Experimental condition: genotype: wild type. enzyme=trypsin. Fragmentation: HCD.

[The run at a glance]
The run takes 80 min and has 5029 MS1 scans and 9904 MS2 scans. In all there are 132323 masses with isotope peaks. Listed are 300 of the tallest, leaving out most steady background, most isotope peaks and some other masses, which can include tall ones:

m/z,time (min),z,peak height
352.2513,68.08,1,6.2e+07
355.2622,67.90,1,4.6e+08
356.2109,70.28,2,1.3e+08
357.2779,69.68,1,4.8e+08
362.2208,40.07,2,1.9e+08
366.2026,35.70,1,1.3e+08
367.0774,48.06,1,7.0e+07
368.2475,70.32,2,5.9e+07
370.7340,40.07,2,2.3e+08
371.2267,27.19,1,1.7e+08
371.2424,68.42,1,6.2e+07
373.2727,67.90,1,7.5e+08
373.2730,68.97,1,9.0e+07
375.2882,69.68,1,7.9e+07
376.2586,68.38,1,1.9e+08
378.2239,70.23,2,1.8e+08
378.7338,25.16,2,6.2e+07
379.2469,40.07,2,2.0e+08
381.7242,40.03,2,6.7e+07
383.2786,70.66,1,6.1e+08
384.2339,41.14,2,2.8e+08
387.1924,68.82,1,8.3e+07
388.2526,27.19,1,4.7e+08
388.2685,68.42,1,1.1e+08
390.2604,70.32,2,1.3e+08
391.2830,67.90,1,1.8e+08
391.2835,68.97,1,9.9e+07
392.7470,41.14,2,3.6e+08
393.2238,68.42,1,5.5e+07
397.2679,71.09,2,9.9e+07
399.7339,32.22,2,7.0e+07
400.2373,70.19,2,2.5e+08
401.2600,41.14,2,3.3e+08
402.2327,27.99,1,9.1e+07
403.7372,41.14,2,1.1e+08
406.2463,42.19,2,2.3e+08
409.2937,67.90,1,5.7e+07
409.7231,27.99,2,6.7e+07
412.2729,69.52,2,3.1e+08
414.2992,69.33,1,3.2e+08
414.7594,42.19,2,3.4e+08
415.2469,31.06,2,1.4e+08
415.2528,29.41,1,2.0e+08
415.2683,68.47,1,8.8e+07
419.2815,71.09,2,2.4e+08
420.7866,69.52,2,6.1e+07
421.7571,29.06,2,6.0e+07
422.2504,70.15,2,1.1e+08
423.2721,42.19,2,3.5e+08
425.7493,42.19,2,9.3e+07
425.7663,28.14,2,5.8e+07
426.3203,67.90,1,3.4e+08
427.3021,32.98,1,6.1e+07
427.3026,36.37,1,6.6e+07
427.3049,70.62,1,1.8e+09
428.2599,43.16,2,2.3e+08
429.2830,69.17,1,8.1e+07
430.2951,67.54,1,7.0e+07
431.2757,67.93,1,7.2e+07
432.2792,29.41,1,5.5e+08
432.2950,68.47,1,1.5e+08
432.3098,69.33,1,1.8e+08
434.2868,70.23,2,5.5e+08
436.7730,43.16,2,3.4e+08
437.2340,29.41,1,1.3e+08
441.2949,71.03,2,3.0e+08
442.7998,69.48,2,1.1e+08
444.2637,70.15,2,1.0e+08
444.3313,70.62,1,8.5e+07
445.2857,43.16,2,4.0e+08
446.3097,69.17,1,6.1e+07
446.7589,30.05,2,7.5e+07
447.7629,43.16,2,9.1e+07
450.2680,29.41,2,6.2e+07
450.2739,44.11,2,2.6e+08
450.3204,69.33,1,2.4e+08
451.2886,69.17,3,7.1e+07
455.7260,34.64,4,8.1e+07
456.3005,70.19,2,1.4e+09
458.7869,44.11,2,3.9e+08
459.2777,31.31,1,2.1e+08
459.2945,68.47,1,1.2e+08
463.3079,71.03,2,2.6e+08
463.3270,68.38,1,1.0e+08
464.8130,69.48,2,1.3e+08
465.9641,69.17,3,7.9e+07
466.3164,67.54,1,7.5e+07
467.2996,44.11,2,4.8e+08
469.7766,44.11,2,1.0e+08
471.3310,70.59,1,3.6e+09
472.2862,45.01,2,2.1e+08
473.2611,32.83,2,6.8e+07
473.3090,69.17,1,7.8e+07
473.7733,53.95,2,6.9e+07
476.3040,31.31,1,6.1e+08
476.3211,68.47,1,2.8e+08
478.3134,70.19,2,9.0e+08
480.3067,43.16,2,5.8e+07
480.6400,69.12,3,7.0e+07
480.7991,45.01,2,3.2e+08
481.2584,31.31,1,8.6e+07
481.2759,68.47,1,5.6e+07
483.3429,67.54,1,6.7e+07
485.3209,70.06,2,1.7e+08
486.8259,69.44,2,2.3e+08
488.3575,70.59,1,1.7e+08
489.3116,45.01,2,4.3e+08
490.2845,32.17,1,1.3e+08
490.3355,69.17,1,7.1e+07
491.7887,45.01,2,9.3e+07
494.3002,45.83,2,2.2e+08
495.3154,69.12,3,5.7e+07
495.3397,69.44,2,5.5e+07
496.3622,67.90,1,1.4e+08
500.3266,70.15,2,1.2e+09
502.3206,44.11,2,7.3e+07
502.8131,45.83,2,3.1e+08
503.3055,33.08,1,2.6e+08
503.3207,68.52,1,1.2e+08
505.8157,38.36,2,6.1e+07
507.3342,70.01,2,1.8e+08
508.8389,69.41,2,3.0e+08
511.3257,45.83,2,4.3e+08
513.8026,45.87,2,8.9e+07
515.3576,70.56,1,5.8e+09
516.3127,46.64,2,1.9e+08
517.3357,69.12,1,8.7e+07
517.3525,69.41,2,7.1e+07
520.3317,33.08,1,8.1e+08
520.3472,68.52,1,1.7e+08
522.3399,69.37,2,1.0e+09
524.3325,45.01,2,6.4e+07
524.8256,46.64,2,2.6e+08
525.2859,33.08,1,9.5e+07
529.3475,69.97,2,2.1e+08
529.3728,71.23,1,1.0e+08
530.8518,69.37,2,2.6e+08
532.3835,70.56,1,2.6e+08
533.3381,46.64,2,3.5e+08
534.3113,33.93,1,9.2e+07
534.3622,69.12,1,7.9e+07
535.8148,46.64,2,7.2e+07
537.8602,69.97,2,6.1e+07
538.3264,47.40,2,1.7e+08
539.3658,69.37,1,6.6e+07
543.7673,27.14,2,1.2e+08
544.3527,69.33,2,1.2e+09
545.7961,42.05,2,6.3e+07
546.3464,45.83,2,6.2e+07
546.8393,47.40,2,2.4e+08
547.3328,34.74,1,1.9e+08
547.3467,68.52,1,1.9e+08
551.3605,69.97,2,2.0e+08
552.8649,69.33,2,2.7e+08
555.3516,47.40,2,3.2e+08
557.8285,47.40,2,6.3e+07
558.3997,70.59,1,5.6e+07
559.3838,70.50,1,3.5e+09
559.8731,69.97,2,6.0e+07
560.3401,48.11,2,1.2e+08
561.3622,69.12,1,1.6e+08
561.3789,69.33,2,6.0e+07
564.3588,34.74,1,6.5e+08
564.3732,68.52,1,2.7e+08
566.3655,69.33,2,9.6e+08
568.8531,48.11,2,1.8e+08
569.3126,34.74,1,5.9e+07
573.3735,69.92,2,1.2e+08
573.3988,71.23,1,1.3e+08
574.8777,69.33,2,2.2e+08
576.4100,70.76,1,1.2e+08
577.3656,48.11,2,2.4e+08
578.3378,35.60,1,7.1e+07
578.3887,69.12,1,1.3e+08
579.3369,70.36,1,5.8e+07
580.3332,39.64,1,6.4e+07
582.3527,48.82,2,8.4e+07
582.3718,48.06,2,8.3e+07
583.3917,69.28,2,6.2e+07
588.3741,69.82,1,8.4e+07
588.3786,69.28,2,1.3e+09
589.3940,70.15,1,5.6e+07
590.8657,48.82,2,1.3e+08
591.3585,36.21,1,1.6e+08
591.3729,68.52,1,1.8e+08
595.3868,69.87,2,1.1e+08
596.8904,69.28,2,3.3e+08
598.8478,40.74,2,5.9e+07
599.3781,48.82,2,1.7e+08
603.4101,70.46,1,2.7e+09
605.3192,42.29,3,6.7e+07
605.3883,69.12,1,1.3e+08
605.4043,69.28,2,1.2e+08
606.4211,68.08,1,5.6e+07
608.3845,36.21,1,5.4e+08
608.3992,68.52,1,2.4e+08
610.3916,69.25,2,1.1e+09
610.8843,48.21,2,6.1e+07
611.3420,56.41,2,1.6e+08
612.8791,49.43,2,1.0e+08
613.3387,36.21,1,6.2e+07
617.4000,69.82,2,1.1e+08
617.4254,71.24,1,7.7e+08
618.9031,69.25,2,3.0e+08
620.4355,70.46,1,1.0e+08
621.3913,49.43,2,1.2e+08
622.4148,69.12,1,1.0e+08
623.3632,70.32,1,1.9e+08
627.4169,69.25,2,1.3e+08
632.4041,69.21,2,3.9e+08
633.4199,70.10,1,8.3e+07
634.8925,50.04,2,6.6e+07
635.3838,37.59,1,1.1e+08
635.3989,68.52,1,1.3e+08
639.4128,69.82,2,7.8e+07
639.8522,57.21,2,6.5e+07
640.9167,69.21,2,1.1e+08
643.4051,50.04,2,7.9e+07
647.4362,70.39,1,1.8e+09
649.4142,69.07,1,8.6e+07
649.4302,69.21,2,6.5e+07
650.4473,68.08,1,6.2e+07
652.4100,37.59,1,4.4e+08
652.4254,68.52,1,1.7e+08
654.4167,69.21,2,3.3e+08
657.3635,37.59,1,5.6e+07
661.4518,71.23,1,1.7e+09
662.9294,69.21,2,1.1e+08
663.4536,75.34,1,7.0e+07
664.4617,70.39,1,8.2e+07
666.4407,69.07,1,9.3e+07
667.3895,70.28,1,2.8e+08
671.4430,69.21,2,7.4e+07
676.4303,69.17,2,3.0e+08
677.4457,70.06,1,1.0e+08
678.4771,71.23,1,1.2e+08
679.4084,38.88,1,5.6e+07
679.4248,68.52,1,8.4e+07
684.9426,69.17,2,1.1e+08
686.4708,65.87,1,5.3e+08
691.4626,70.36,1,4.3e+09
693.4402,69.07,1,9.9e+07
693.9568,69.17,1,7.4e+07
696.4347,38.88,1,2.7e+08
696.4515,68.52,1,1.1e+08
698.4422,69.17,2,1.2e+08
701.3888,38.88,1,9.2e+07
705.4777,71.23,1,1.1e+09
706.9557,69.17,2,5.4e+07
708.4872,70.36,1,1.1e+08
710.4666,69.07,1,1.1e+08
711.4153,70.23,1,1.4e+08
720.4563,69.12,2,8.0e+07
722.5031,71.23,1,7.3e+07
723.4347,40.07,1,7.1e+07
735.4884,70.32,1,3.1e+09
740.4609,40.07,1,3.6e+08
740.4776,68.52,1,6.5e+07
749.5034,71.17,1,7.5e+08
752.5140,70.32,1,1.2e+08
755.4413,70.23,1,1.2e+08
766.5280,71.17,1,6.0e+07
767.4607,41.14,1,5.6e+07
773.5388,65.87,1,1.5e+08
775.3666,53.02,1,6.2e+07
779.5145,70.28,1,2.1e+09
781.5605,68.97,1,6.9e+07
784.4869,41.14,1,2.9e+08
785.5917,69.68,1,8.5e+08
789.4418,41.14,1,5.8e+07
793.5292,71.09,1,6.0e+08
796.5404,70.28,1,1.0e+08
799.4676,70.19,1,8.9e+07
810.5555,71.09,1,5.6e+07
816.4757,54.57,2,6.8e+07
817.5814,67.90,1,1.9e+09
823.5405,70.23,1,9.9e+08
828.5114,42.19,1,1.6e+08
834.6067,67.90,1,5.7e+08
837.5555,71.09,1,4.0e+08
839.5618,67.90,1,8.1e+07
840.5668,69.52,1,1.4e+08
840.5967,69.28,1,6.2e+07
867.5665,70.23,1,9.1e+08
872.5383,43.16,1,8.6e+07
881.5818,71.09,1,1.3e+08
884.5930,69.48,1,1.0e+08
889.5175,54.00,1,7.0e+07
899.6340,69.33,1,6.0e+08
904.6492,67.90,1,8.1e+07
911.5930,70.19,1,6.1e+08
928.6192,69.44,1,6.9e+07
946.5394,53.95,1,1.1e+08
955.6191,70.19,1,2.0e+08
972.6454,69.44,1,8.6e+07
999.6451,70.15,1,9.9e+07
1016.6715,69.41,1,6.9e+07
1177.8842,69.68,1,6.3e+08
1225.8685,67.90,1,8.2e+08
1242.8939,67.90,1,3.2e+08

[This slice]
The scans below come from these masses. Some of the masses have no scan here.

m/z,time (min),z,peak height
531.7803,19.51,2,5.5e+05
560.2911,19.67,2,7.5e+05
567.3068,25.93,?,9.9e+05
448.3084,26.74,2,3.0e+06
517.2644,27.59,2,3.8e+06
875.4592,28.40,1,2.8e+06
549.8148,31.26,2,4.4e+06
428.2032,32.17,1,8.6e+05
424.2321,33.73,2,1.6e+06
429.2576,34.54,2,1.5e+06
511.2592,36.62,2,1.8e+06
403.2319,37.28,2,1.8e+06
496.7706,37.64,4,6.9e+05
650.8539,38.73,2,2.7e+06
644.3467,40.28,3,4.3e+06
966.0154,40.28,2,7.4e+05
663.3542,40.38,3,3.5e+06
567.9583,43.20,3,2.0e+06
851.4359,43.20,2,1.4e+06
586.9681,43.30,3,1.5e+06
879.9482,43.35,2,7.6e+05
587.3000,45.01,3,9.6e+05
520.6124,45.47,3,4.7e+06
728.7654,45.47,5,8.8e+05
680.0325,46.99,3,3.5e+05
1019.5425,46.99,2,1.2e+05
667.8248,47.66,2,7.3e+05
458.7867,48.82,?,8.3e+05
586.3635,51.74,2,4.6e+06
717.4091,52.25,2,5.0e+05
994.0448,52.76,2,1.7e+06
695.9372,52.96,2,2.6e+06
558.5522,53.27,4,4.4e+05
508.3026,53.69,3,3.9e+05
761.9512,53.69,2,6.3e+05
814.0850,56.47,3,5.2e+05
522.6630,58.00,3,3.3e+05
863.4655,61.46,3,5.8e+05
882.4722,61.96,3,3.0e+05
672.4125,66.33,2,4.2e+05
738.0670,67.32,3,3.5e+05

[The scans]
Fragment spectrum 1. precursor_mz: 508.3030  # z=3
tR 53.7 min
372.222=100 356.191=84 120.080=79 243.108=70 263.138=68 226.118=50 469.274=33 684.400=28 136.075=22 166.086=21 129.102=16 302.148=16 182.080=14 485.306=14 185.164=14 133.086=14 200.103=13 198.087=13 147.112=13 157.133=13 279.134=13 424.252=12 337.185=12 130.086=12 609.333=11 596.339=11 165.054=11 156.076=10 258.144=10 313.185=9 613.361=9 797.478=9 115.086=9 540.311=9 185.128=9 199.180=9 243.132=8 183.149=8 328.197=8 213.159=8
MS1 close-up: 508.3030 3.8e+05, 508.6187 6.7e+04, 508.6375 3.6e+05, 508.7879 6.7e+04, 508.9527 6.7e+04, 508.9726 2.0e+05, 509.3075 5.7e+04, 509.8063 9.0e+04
Candidate peptides:
1. (cam)-ANLIASVLAQIPQK [75%]
Interpreted peaks:
129.102: y1-H2O
130.086: y1-NH3
147.112: y1
157.133: int. IA-CO
185.128: int. IA
185.164: int. VL-CO
200.103: int. AQ
213.159: int. VL
226.118: int. PQ
243.108: b2
258.144: y2-NH3
313.185: int. LAQ
328.197: a3
356.191: b3
372.222: y3
469.274: b4
485.306: y4
540.311: b5
596.339: y5-NH3
609.333: b6-H2O
613.361: y5
684.400: y6
797.478: y7

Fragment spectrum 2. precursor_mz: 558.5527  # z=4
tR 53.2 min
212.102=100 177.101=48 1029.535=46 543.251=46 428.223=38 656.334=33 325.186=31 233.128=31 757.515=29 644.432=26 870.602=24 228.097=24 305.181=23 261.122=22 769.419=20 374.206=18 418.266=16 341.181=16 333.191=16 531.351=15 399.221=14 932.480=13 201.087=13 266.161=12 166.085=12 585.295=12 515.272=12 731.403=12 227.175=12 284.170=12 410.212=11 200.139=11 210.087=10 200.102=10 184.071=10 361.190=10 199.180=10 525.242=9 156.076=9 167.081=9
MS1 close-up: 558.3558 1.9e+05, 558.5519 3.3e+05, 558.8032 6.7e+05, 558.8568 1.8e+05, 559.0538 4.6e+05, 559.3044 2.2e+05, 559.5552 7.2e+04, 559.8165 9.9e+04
Candidate peptides:
1. (cam)-FKLGLDFPNLPYLIDGSHK [75%]
Interpreted peaks:
177.101: a1
266.161: y2-H2O
284.170: y2
325.186: int. PNL
333.191: b2
374.206: int. LPY
399.221: int. LGLD
410.212: y4-H2O
428.223: y4
515.272: y9²⁺
525.242: y5-H2O
543.251: y5
656.334: y6
731.403: b6
769.419: y7
932.480: y8
1029.535: y9

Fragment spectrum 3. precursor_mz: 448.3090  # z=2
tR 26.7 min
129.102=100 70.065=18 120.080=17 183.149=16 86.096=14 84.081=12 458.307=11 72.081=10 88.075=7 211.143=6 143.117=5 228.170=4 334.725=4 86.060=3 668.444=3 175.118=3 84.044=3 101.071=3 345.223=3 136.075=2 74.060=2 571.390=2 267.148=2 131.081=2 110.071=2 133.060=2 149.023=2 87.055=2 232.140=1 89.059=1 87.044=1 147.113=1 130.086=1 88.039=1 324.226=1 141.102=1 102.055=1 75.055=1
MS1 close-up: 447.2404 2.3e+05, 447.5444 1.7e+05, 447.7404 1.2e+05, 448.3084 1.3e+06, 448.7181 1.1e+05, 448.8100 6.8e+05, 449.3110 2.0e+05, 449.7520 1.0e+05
Candidate peptides:
1. VKPIIIGR [99%]
Interpreted peaks:
70.065: imm P
72.081: imm V
84.081: imm K-NH3
86.096: imm L/I
175.118: y1
211.143: b2-NH3
228.170: b2
232.140: y2
324.226: b6-NH3²⁺
334.725: y6²⁺
345.223: y3
458.307: y4
571.390: y5
668.444: y6

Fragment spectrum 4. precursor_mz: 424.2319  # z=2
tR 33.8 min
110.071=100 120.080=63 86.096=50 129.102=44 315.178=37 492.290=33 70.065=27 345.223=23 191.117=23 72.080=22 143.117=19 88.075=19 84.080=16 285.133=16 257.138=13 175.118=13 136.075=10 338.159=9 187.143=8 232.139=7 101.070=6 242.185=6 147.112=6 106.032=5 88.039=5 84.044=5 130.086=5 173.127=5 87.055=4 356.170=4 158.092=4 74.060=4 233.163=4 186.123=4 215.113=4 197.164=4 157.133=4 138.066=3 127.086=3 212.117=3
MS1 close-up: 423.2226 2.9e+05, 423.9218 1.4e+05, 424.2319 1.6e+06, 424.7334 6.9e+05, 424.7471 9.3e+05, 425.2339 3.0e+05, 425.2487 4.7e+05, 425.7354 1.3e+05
Candidate peptides:
1. AFHFLGR [99%]
Interpreted peaks:
86.096: imm L/I
110.071: imm H
120.080: imm F
158.092: y1-NH3
175.118: y1
191.117: a2
215.113: y2-NH3
232.139: y2
257.138: int. FH-CO
285.133: int. FH
315.178: y5²⁺
338.159: b3-H2O
345.223: y3
356.170: b3
492.290: y4

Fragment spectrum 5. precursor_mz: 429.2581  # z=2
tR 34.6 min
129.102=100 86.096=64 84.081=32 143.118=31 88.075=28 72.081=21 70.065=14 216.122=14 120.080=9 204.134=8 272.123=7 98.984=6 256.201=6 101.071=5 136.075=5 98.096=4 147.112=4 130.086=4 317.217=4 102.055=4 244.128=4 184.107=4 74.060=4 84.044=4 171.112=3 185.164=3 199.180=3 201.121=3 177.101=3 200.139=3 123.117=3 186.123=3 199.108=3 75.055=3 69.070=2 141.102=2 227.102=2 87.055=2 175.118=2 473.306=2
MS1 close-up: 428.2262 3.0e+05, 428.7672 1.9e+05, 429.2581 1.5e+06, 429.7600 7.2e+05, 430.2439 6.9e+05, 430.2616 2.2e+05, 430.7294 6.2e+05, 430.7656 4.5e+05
Candidate peptides:
1. (cam)-VDLGVLGK [75%]
Interpreted peaks:
72.081: imm V
84.081: imm K-NH3
86.096: imm L/I
129.102: a1
130.086: y1-NH3
143.118: int. LG-CO
147.112: y1
171.112: int. LG
186.123: y2-H2O
204.134: y2
244.128: a2
272.123: b2
317.217: y3
473.306: y5

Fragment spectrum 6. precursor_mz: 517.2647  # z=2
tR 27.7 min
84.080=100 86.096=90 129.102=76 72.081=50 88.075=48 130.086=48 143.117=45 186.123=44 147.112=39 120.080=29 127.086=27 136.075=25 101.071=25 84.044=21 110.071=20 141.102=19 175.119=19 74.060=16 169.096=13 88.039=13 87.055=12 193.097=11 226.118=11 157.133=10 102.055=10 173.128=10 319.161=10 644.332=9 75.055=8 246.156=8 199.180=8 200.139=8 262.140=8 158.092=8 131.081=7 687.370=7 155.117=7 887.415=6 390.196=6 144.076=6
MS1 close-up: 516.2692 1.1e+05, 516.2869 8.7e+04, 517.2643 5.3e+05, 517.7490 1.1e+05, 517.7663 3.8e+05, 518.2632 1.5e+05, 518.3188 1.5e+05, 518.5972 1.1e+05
Candidate peptides:
1. (cam)-RPWFAGDK [65%]
Interpreted peaks:
84.080: imm K-NH3
88.039: imm D
120.080: imm F
129.102: y1-H2O
130.086: y1-NH3
147.112: y1
262.140: y2
319.161: y3
390.196: y4
644.332: b4
887.415: b7

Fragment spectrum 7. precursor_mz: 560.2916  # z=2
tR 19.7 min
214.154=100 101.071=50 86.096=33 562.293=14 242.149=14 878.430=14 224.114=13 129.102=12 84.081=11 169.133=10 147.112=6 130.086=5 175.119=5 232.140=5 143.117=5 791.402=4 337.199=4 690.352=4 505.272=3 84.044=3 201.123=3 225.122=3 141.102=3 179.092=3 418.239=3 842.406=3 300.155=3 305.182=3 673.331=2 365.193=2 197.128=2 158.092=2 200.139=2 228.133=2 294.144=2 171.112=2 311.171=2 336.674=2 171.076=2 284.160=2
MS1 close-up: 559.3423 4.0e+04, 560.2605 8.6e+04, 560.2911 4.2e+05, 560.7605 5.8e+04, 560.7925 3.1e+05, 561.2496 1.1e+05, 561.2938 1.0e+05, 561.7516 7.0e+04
Candidate peptides:
1. (cam)-ALSTQGSSVGR [70%]
Interpreted peaks:
84.044: imm Q-NH3
86.096: imm L/I
101.071: a1
158.092: y1-NH3
175.119: y1
201.123: int. LS
214.154: a2
232.140: y2
242.149: b2
311.171: b3-H2O
336.674: y7-H2O²⁺
418.239: y4
505.272: y5
562.293: y6
673.331: y7-NH3
690.352: y7
791.402: y8
878.430: y9

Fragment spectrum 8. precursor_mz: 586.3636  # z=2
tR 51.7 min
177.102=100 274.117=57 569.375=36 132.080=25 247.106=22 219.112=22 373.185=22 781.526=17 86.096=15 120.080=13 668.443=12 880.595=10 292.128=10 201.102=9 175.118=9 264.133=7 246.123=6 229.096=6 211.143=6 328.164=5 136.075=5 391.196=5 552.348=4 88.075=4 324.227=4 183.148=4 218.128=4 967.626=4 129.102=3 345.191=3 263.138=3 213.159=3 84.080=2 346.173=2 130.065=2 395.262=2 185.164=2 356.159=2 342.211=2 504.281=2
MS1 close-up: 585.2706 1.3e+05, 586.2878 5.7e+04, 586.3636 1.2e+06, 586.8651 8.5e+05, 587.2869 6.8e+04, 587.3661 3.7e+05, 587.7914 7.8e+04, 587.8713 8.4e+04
Candidate peptides:
1. (cam)-FSVLVPLLAR [90%]
Interpreted peaks:
86.096: imm L/I
120.080: imm F
175.118: y1
177.102: a1
183.148: int. PL-CO
185.164: int. VL-CO
211.143: int. PL
213.159: int. VL
264.133: a2
274.117: b2-H2O
292.128: b2
324.227: int. PLL
342.211: y3-NH3
373.185: b3-H2O
391.196: b3
395.262: int. PLLA
504.281: b4
552.348: y5-NH3
569.375: y5
668.443: y6
781.526: y7
880.595: y8
967.626: y9

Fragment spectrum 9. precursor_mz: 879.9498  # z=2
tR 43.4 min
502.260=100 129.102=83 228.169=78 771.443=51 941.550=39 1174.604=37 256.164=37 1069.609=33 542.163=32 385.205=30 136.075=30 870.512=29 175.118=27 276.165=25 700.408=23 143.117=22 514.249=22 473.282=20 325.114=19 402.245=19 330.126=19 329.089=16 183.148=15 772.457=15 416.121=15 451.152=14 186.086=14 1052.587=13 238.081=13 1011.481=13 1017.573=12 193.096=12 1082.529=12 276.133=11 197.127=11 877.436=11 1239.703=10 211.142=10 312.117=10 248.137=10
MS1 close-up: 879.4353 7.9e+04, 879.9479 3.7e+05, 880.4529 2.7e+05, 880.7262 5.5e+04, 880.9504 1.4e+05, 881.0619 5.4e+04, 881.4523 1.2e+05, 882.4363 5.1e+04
Candidate peptides:
1. (cam)-QC(cam)SSGLQAVANIAGGIR [85%]
Interpreted peaks:
175.118: y1
186.086: b1
329.089: b2-NH3
402.245: y4
416.121: b3-NH3
473.282: y5
700.408: y7
771.443: y8
870.512: y9
941.550: y10
1052.587: y11-NH3
1069.609: y11
1239.703: y13

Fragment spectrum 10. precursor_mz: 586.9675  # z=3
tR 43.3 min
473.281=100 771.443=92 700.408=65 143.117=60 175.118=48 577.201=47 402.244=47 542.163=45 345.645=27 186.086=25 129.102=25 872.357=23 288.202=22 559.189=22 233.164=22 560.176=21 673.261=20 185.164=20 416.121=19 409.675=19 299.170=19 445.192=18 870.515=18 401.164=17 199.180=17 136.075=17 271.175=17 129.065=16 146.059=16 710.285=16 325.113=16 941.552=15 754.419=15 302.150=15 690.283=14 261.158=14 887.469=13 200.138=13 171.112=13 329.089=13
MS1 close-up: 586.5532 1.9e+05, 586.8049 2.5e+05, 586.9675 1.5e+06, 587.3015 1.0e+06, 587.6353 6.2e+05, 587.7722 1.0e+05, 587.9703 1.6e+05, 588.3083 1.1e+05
The same neutral mass as scan 9, in a different charge state and at about the same time. Shared peaks include that scan's b1, y1, y4, y5, y7, y8, y9 and y10.
Candidate peptides:
1. (cam)-QC(cam)SSGLQAVANIAGGIR [80%]
Interpreted peaks:
129.065: int. AG
143.117: int. GL-CO
171.112: int. GL
175.118: y1
186.086: b1
271.175: y2-NH3
288.202: y2
299.170: int. GLQ
329.089: b2-NH3
402.244: y4
416.121: b3-NH3
473.281: y5
559.189: b5-H2O
560.176: b5-NH3
577.201: b5
673.261: b6-NH3
690.283: b6
700.408: y7
754.419: y8-NH3
771.443: y8
870.515: y9
872.357: b8-NH3
941.552: y10

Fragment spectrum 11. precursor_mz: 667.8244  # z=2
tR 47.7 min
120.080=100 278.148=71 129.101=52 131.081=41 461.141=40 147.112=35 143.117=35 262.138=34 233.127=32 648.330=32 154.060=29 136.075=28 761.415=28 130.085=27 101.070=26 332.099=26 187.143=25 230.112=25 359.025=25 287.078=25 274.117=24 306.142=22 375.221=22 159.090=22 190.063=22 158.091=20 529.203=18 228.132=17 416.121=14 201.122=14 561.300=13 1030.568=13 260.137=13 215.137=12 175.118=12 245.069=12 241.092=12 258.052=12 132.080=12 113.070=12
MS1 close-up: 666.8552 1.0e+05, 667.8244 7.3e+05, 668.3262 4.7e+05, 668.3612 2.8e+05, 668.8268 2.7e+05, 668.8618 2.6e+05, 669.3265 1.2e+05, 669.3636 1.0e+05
Candidate peptides:
1. (cam)-C(cam)NEIISWLDK [75%]
Interpreted peaks:
129.101: y1-H2O
130.085: y1-NH3
147.112: y1
159.090: imm W
190.063: a1
262.138: y2
332.099: b2
375.221: y3
461.141: b3
561.300: y4
648.330: y5
761.415: y6

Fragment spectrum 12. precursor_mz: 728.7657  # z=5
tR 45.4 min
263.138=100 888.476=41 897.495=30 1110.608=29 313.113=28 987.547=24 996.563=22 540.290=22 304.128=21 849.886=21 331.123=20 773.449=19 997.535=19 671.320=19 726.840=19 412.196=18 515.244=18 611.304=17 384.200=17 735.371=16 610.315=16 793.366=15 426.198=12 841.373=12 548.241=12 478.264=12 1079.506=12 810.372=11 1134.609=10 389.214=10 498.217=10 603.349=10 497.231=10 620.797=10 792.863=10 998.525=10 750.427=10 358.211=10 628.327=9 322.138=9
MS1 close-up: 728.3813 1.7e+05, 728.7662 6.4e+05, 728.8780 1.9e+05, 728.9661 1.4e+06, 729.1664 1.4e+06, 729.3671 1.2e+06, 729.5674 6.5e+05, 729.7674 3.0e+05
Candidate peptides: not identified

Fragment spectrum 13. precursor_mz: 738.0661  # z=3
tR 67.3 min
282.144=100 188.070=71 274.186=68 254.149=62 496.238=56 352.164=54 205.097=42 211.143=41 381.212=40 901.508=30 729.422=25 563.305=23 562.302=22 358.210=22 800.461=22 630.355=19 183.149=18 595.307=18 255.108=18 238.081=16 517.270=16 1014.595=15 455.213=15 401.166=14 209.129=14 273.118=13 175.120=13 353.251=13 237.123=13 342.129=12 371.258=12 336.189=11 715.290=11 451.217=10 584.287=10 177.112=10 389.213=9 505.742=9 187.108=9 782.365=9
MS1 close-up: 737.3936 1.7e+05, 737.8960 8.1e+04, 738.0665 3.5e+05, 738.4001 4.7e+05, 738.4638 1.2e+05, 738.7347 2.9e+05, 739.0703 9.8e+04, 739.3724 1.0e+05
Candidate peptides:
1. (cam)-NTTPDELLSAVLTAVLQDVR [75%]
Interpreted peaks:
175.120: y1
255.108: b2-H2O
273.118: b2
274.186: y2
342.129: int. PDE
389.213: y3
455.213: int. PDEL
517.270: y4
630.355: y5
715.290: b6
729.422: y6
800.461: y7
901.508: y8
1014.595: y9

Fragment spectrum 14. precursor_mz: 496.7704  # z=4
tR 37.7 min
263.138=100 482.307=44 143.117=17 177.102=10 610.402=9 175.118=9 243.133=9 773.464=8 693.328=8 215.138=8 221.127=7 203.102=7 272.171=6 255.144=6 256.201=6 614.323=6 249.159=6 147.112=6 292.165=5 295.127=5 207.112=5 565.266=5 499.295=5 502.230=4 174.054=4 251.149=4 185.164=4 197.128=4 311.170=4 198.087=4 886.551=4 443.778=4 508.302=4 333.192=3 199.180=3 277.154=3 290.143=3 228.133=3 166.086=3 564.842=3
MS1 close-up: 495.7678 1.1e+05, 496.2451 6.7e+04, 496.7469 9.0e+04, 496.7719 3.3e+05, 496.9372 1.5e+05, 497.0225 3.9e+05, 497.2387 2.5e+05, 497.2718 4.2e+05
Candidate peptides:
1. (cam)-ALHGEQYLELYKPLPR [60%]
2. ALH(cam)GEQYLELYKPLPR [10%]
Interpreted peaks, taking the likeliest candidate:
175.118: y1
255.144: y2-NH3
272.171: y2
443.778: y7²⁺
482.307: y4
499.295: y8-H2O²⁺
508.302: y8²⁺
564.842: y9²⁺
565.266: b5
610.402: y5
693.328: b6
773.464: y6
886.551: y7

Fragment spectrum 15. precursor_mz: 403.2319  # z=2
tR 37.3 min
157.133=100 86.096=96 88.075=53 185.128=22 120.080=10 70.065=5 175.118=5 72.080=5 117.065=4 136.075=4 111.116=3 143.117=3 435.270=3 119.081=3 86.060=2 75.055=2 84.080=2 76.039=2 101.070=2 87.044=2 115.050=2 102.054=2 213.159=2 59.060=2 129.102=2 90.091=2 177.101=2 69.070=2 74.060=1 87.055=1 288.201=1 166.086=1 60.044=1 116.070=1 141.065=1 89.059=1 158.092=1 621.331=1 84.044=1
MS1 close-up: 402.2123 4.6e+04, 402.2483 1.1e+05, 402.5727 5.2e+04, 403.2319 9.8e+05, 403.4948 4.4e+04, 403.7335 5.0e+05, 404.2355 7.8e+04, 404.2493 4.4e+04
Candidate peptides:
1. ALADFIR [85%]
Interpreted peaks:
86.096: imm L/I
120.080: imm F
157.133: a2
158.092: y1-NH3
175.118: y1
185.128: b2
288.201: y2
435.270: y3
621.331: y5

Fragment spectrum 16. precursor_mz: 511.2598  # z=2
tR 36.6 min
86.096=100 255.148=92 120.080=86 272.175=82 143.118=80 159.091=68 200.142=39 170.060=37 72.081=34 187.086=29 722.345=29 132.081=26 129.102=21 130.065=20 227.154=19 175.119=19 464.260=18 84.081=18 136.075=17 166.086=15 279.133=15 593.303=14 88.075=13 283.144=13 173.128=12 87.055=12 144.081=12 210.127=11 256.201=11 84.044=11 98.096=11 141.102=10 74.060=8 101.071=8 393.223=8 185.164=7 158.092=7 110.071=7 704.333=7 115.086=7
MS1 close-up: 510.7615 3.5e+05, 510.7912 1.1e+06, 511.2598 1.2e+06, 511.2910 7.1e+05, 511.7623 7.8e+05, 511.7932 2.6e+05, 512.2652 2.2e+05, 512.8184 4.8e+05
Candidate peptides:
1. WIEEAAFR [99%]
Interpreted peaks:
84.044: imm E-H2O
86.096: imm L/I
120.080: imm F
158.092: y1-NH3
159.091: imm W
175.119: y1
272.175: a2
393.223: y3
464.260: y4
593.303: y5
704.333: y6-H2O
722.345: y6

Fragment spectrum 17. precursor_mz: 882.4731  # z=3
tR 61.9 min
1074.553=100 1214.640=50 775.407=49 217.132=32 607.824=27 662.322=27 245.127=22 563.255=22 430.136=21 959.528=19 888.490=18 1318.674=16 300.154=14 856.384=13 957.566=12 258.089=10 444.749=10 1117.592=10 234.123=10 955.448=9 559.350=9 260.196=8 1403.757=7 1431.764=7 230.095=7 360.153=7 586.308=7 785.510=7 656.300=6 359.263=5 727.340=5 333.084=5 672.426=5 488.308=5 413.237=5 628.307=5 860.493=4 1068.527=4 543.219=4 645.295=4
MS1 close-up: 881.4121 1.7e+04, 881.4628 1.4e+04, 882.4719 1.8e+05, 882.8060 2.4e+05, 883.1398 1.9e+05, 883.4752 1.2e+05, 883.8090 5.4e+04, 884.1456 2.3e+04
Candidate peptides:
1. (cam)-SRFDVILADPFIPC(cam)GDLLAEVLK [70%]
Interpreted peaks:
217.132: int. PF-CO
230.095: int. PC(cam)-CO
245.127: int. PF
258.089: int. PC(cam)
260.196: y2
300.154: int. LAD
333.084: int. C(cam)GD
359.263: y3
360.153: int. DPF
413.237: int. ILAD
430.136: int. PC(cam)GD
444.749: b7²⁺
488.308: y4
543.219: int. PC(cam)GDL
563.255: b4
586.308: b10²⁺
607.824: y11²⁺
645.295: b5-NH3
662.322: b5
672.426: y6
775.407: b6
785.510: y7
860.493: a7
888.490: b7
957.566: y9
959.528: b8
1074.553: b9
1117.592: y10
1214.640: y11
1318.674: b11
1403.757: a12
1431.764: b12

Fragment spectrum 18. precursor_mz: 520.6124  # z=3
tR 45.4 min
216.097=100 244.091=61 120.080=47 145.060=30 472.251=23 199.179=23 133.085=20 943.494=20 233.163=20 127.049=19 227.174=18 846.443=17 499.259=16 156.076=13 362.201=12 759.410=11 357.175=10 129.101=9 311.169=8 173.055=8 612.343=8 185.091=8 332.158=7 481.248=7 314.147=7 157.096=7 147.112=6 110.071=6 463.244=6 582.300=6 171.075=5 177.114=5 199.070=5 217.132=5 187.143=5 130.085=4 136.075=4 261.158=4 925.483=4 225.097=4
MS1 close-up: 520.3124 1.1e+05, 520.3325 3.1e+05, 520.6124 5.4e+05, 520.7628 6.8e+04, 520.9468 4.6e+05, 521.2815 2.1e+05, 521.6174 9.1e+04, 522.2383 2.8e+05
Candidate peptides:
1. (cam)-DAILFPSFIHSQK [45%]
2. (cam)-DALLFPSFIHSQK [45%]
Interpreted peaks, taking the likeliest candidate:
110.071: imm H
120.080: imm F
129.101: y1-H2O
130.085: y1-NH3
145.060: a1
147.112: y1
157.096: int. PS-CO
173.055: b1
185.091: int. PS
199.179: int. IL-CO
216.097: a2
225.097: int. HS
227.174: int. IL
233.163: int. LF-CO
244.091: b2
261.158: int. LF
314.147: int. FPS-H2O
332.158: int. FPS
357.175: b3
362.201: y3
463.244: y8-H2O²⁺
472.251: y8²⁺
481.248: y4-H2O
499.259: y4
582.300: int. PSFIH
612.343: y5
759.410: y6
846.443: y7
925.483: y8-H2O
943.494: y8

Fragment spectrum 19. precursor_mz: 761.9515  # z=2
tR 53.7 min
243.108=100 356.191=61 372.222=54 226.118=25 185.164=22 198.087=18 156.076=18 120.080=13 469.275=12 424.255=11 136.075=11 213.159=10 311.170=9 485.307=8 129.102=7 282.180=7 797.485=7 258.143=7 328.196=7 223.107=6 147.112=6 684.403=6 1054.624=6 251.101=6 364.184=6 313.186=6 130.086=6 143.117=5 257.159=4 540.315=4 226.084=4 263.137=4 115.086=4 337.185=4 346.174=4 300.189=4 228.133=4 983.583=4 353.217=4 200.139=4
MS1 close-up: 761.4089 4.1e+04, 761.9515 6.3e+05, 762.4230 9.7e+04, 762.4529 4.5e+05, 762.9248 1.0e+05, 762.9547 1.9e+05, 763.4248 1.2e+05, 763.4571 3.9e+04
Candidate peptides:
1. (cam)-ANLIASVLAQIPQK [75%]
Interpreted peaks:
129.102: y1-H2O
130.086: y1-NH3
147.112: y1
185.164: int. VL-CO
200.139: int. NL-CO
213.159: int. VL
226.084: b2-NH3
226.118: int. PQ
228.133: int. NL
243.108: b2
257.159: y2-H2O
258.143: y2-NH3
282.180: int. SVL-H2O
300.189: int. SVL
313.186: int. LAQ
328.196: a3
356.191: b3
372.222: y3
469.275: b4
485.307: y4
540.315: b5
684.403: y6
797.485: y7
983.583: y9
1054.624: y10

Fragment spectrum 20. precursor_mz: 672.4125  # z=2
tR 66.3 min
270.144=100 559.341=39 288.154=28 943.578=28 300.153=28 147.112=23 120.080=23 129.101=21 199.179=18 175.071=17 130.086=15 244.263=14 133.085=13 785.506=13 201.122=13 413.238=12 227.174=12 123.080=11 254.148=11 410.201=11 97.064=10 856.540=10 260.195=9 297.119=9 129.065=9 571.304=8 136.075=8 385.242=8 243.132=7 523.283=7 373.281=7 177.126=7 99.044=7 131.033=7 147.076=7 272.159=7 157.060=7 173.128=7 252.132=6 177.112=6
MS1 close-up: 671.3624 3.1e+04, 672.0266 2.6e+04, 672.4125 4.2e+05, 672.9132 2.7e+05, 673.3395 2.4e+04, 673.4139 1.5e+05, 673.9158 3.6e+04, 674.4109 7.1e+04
Candidate peptides:
1. SSLLSALLGELLK [99%]
Interpreted peaks:
129.101: y1-H2O
130.086: y1-NH3
147.076: a2
147.112: y1
157.060: b2-H2O
173.128: int. SL-CO
175.071: b2
199.179: int. LL-CO
201.122: int. SL
227.174: int. LL
243.132: int. EL
254.148: int. LSA-H2O
260.195: y2
270.144: b3-H2O
272.159: int. LSA
288.154: b3
300.153: int. LGE
373.281: y3
385.242: int. LLSA
413.238: int. LLGE
559.341: y5
785.506: y7
856.540: y8
943.578: y9

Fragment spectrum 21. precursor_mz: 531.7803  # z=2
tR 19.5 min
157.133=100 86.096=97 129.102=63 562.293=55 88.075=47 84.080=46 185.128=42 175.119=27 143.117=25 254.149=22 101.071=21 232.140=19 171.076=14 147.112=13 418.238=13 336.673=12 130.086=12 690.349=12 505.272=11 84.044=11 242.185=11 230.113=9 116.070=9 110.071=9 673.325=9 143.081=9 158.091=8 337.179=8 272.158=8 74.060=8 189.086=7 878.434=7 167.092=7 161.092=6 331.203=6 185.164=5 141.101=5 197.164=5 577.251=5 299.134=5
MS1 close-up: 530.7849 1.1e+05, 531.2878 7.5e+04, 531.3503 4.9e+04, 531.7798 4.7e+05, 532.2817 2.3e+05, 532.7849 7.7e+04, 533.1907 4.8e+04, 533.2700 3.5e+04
Candidate peptides:
1. ALSTQGSSVGR [99%]
Interpreted peaks:
74.060: imm T
84.044: imm Q-NH3
86.096: imm L/I
101.071: imm Q
157.133: a2
158.091: y1-NH3
161.092: int. ST-CO
171.076: int. ST-H2O
175.119: y1
185.128: b2
189.086: int. ST
230.113: int. TQ
232.140: y2
254.149: b3-H2O
272.158: b3
331.203: y3
336.673: y7-H2O²⁺
418.238: y4
505.272: y5
562.293: y6
673.325: y7-NH3
690.349: y7
878.434: y9

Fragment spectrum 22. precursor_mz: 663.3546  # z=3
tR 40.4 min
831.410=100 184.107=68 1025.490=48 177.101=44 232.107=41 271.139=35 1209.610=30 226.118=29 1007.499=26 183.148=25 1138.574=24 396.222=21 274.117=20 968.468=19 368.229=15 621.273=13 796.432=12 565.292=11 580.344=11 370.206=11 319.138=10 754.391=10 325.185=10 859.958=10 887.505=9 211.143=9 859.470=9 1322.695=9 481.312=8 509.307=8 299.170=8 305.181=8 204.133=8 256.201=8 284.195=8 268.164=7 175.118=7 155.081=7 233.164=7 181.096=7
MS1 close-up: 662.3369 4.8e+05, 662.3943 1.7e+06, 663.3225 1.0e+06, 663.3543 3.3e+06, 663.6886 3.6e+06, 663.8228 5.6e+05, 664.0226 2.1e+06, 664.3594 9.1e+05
Candidate peptides: none found

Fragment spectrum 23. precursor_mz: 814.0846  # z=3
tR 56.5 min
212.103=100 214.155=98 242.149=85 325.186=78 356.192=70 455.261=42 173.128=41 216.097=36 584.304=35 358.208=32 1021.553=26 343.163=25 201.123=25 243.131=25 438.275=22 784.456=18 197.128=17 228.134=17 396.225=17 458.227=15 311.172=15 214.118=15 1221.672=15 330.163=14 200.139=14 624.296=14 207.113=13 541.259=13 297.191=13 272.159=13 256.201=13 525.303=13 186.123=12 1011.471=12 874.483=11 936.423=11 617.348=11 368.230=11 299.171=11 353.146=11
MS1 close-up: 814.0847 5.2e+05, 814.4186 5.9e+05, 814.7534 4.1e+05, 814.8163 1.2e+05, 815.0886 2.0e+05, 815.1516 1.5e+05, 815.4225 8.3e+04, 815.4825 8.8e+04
Candidate peptides:
1. (cam)-ALNVEPDGTGLTC(cam)SLAPNILSQL [40%]
Interpreted peaks:
214.155: a2
216.097: int. GTG
242.149: b2
243.131: y2-NH3
272.159: int. TGL
325.186: int. PNI
330.163: y3-NH3
343.163: int. NVE
356.192: b3
396.225: int. LAPN
455.261: b4
525.303: int. PNILS
541.259: int. PDGTGL
584.304: b5
784.456: y7
1011.471: b10

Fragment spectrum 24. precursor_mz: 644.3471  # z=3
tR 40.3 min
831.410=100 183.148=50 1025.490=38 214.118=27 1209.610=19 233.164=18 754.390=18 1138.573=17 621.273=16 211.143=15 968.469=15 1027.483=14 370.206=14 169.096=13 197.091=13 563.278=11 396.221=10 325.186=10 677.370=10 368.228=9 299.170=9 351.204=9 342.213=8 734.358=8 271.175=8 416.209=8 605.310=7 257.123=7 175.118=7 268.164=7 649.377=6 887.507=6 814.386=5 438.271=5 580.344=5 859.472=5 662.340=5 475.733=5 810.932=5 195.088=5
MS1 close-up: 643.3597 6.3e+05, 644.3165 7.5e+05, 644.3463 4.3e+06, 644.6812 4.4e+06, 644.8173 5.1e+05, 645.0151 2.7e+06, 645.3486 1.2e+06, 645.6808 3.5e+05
Candidate peptides:
1. VNPLGGAIALGHPLGC(cam)TGAR [99%]
Interpreted peaks:
175.118: y1
183.148: int. PL-CO
195.088: int. GH
197.091: b2-NH3
211.143: int. PL
214.118: b2
268.164: int. PLG
299.170: int. LGGA
325.186: int. NPL
396.221: int. PLGGA
416.209: y8²⁺
475.733: y9-H2O²⁺
605.310: y12²⁺
621.273: y6
734.358: y7
754.390: y16²⁺
810.932: y17²⁺
814.386: y8-NH3
831.410: y8
968.469: y9
1025.490: y10
1138.573: y11
1209.610: y12

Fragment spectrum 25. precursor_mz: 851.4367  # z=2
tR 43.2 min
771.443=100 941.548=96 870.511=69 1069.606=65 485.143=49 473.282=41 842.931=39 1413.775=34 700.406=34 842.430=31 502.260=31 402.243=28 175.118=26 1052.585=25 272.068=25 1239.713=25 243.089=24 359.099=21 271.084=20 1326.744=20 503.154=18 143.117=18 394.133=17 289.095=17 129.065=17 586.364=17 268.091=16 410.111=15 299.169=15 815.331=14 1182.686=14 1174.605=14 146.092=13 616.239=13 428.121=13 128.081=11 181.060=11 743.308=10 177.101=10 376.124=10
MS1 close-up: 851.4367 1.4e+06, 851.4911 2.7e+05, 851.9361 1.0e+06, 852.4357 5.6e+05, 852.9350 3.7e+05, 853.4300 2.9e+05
Compared with scan 9, this peptide measures about 57.03 Da lighter. The peaks in common include that scan's y4, y5, y7, y8, y9, y10, y11 and y13.
Candidate peptides:
1. QC(cam)SSGLQAVANIAGGIR [99%]
Interpreted peaks:
129.065: int. AG
175.118: y1
271.084: b2-H2O
272.068: b2-NH3
289.095: b2
299.169: int. GLQ
359.099: b3-NH3
376.124: b3
402.243: y4
473.282: y5
503.154: b5-NH3
586.364: y6
616.239: b6-NH3
700.406: y7
743.308: b7-H2O
771.443: y8
815.331: b8-NH3
842.430: precursor-H2O²⁺
842.931: precursor-H2O²⁺ iso1
870.511: y9
941.548: y10
1052.585: y11-NH3
1069.606: y11
1182.686: y12
1239.713: y13
1326.744: y14
1413.775: y15

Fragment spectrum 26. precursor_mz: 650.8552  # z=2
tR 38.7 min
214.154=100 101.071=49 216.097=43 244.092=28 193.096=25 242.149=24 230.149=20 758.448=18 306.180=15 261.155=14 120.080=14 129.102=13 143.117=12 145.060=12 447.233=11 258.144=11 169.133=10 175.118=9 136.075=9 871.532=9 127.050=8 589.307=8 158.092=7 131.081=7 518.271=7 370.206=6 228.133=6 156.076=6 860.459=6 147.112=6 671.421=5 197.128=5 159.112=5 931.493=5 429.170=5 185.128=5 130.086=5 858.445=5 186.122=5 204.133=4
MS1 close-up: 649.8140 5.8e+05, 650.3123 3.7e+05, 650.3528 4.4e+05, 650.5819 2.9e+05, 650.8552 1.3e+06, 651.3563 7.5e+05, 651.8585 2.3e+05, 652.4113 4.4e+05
Candidate peptides:
1. (cam)-ALQASALAAWGGK [70%]
Interpreted peaks:
101.071: a1
129.102: y1-H2O
130.086: y1-NH3
147.112: y1
185.128: int. AL
186.122: y2-H2O
204.133: y2
214.154: a2
242.149: b2
261.155: y3
370.206: b3
447.233: y4
518.271: y5
589.307: y6
860.459: y9
931.493: y10

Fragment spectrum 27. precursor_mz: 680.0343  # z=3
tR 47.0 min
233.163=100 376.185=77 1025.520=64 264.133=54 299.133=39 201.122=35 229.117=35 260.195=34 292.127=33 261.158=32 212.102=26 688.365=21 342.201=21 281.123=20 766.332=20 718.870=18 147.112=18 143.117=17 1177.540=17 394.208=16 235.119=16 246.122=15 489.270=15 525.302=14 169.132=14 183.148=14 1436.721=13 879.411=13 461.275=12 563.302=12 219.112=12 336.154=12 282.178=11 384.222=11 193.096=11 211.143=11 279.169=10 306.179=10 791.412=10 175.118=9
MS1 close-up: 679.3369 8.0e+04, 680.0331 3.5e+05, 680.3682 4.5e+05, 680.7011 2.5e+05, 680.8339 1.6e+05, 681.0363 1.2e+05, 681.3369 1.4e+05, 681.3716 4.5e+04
Candidate peptides:
1. FIDLIPNSLPHEVTSDIK [99%]
Interpreted peaks:
147.112: y1
183.148: int. IP-CO
201.122: int. SL
211.143: int. IP
212.102: int. PN
229.117: int. ID
233.163: a2
235.119: int. PH
260.195: y2
261.158: b2
281.123: int. PNS-H2O
299.133: int. PNS
342.201: int. IDL
376.185: b3
461.275: a4
489.270: b4
563.302: y5
718.870: y13²⁺
791.412: y7
1025.520: y9
1436.721: y13

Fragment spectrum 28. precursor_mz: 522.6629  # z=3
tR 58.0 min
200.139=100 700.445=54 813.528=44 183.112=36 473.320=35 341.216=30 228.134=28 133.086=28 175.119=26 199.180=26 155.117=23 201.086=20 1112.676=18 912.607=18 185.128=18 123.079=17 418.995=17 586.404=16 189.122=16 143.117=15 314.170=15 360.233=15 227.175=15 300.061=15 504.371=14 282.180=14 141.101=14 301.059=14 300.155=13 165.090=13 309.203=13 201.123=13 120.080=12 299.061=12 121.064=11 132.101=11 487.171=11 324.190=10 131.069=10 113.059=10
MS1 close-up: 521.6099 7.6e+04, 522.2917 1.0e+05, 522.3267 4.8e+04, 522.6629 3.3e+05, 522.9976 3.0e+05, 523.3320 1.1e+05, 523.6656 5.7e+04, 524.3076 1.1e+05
Candidate peptides:
1. NLLLAEVINIIK(cam)R [90%]
Interpreted peaks:
175.119: y1
185.128: int. LA
199.180: int. LL-CO
200.139: a2
201.086: int. AE
227.175: int. LL
228.134: b2
300.155: int. AEV
314.170: int. LAE
324.190: b3-NH3
341.216: b3
360.233: y2
473.320: y3
586.404: y4
700.445: y5
813.528: y6
912.607: y7
1112.676: y9

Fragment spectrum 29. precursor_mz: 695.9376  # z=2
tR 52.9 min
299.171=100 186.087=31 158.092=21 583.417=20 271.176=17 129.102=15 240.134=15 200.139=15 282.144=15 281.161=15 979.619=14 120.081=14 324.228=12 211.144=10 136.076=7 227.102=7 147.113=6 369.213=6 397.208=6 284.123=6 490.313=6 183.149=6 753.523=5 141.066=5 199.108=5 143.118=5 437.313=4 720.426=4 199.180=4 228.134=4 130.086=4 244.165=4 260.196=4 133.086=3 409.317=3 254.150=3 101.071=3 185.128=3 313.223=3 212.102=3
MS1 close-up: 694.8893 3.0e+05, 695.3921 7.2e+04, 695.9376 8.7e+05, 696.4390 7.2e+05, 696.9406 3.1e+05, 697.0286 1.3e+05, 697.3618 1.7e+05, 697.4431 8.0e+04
Candidate peptides:
1. NALLPEGIPLLLK [99%]
Interpreted peaks:
129.102: y1-H2O
130.086: y1-NH3
147.113: y1
158.092: a2
183.149: int. LP-CO
185.128: int. AL
186.087: b2
199.108: int. PE-CO
211.144: int. LP
227.102: int. PE
260.196: y2
271.176: a3
281.161: b3-H2O
282.144: b3-NH3
284.123: int. PEG
299.171: b3
324.228: int. LLP
397.208: int. LPEG
437.313: int. IPLL
490.313: y9²⁺
583.417: y5
753.523: y7
979.619: y9

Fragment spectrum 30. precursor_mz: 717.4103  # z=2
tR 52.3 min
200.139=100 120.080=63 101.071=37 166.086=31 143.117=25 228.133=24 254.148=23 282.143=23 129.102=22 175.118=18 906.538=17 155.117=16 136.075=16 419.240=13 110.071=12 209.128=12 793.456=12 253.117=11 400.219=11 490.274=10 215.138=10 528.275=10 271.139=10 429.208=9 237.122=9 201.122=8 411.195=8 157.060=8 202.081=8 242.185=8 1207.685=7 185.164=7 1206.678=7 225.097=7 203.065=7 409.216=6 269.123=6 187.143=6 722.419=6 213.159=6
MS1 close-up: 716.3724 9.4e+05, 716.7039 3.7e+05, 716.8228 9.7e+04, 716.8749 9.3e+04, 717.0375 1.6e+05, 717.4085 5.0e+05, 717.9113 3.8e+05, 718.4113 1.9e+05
Candidate peptides:
1. (cam)-AVSNVIASLIYAR [70%]
Interpreted peaks:
101.071: a1
136.075: imm Y
175.118: y1
185.164: int. VI-CO
200.139: a2
201.122: int. SL
202.081: int. SN
213.159: int. VI
228.133: b2
400.219: int. VSNV
409.216: y3
411.195: b4-H2O
429.208: b4
528.275: b5
722.419: y6
793.456: y7
906.538: y8
1206.678: y11
1207.685: y11 iso1

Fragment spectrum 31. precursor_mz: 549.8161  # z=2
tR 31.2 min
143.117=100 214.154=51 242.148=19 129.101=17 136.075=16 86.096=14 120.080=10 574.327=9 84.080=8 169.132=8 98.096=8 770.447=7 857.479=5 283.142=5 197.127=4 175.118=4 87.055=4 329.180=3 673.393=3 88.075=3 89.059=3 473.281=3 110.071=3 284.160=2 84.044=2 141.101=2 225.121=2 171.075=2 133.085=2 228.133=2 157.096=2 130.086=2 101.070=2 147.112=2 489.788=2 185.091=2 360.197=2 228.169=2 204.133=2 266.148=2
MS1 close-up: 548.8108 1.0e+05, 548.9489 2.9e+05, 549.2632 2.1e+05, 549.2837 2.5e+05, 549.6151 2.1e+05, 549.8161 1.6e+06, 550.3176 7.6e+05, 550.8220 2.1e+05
Candidate peptides:
1. (cam)-LASPVTLNAR [70%]
Interpreted peaks:
86.096: imm L/I
87.055: imm N
143.117: a1
157.096: int. SP-CO
169.132: int. PV-CO
175.118: y1
185.091: int. SP
197.127: int. PV
214.154: a2
228.133: int. LN
242.148: b2
266.148: int. SPV-H2O
284.160: int. SPV
329.180: b3
360.197: y3
473.281: y4
574.327: y5
673.393: y6
770.447: y7
857.479: y8

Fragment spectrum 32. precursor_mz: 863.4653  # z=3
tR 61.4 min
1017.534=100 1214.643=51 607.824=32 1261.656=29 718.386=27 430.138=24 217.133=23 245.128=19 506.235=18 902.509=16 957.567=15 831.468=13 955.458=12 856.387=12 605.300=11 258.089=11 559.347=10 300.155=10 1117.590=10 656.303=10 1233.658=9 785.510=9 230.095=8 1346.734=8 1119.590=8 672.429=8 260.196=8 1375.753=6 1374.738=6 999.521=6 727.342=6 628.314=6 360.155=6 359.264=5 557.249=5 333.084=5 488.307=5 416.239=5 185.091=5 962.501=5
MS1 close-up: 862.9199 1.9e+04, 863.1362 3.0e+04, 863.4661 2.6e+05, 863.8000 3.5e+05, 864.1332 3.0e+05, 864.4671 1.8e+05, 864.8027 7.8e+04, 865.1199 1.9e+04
Candidate peptides:
1. SRFDVILADPFIPC(cam)GDLLAEVLK [99%]
Interpreted peaks:
217.133: int. PF-CO
230.095: int. PC(cam)-CO
245.128: int. PF
258.089: int. PC(cam)
260.196: y2
300.155: int. LAD
333.084: int. C(cam)GD
359.264: y3
360.155: int. DPF
416.239: b7²⁺
430.138: int. PC(cam)GD
488.307: y4
506.235: b4
559.347: y5
605.300: b5
607.824: y11²⁺
656.303: int. PC(cam)GDLL
672.429: y6
718.386: b6
785.510: y7
831.468: b7
902.509: b8
957.567: y9
999.521: b9-H2O
1017.534: b9
1117.590: y10
1214.643: y11
1233.658: a11
1261.656: b11
1374.738: b12
1375.753: b12 iso1

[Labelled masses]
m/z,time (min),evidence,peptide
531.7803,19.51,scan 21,ALSTQGSSVGR
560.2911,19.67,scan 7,(cam)-ALSTQGSSVGR (uncertain)
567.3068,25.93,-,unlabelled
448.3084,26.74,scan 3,VKPIIIGR
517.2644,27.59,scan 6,(cam)-RPWFAGDK (uncertain)
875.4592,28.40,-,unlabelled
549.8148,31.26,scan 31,(cam)-LASPVTLNAR (uncertain)
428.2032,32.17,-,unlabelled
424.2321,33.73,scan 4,AFHFLGR
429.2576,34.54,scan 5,(cam)-VDLGVLGK (uncertain)
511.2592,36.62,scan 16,WIEEAAFR
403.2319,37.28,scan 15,ALADFIR
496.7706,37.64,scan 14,(cam)-ALHGEQYLELYKPLPR (uncertain)
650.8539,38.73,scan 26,(cam)-ALQASALAAWGGK (uncertain)
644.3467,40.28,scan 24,VNPLGGAIALGHPLGC(cam)TGAR
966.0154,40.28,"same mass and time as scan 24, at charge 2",VNPLGGAIALGHPLGC(cam)TGAR
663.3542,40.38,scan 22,unlabelled
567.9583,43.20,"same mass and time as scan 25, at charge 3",QC(cam)SSGLQAVANIAGGIR
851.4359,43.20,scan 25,QC(cam)SSGLQAVANIAGGIR
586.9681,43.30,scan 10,(cam)-QC(cam)SSGLQAVANIAGGIR (uncertain)
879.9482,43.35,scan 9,(cam)-QC(cam)SSGLQAVANIAGGIR
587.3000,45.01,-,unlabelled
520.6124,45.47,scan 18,(cam)-DAILFPSFIHSQK (I or L uncertain)
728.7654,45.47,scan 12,unlabelled
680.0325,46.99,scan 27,FIDLIPNSLPHEVTSDIK
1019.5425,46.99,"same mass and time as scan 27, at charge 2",FIDLIPNSLPHEVTSDIK
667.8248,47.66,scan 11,(cam)-C(cam)NEIISWLDK (uncertain)
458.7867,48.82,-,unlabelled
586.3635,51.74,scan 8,(cam)-FSVLVPLLAR
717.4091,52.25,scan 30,(cam)-AVSNVIASLIYAR (uncertain)
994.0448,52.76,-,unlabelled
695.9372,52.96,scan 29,NALLPEGIPLLLK
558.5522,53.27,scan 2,(cam)-FKLGLDFPNLPYLIDGSHK (uncertain)
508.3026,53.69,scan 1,(cam)-ANLIASVLAQIPQK (uncertain)
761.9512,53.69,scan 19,(cam)-ANLIASVLAQIPQK (uncertain)
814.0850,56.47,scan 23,(cam)-ALNVEPDGTGLTC(cam)SLAPNILSQL (only a guess)
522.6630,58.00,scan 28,NLLLAEVINIIK(cam)R
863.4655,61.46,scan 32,SRFDVILADPFIPC(cam)GDLLAEVLK
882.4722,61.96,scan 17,(cam)-SRFDVILADPFIPC(cam)GDLLAEVLK (uncertain)
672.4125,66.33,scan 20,SSLLSALLGELLK
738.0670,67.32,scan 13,(cam)-NTTPDELLSAVLTAVLQDVR (uncertain)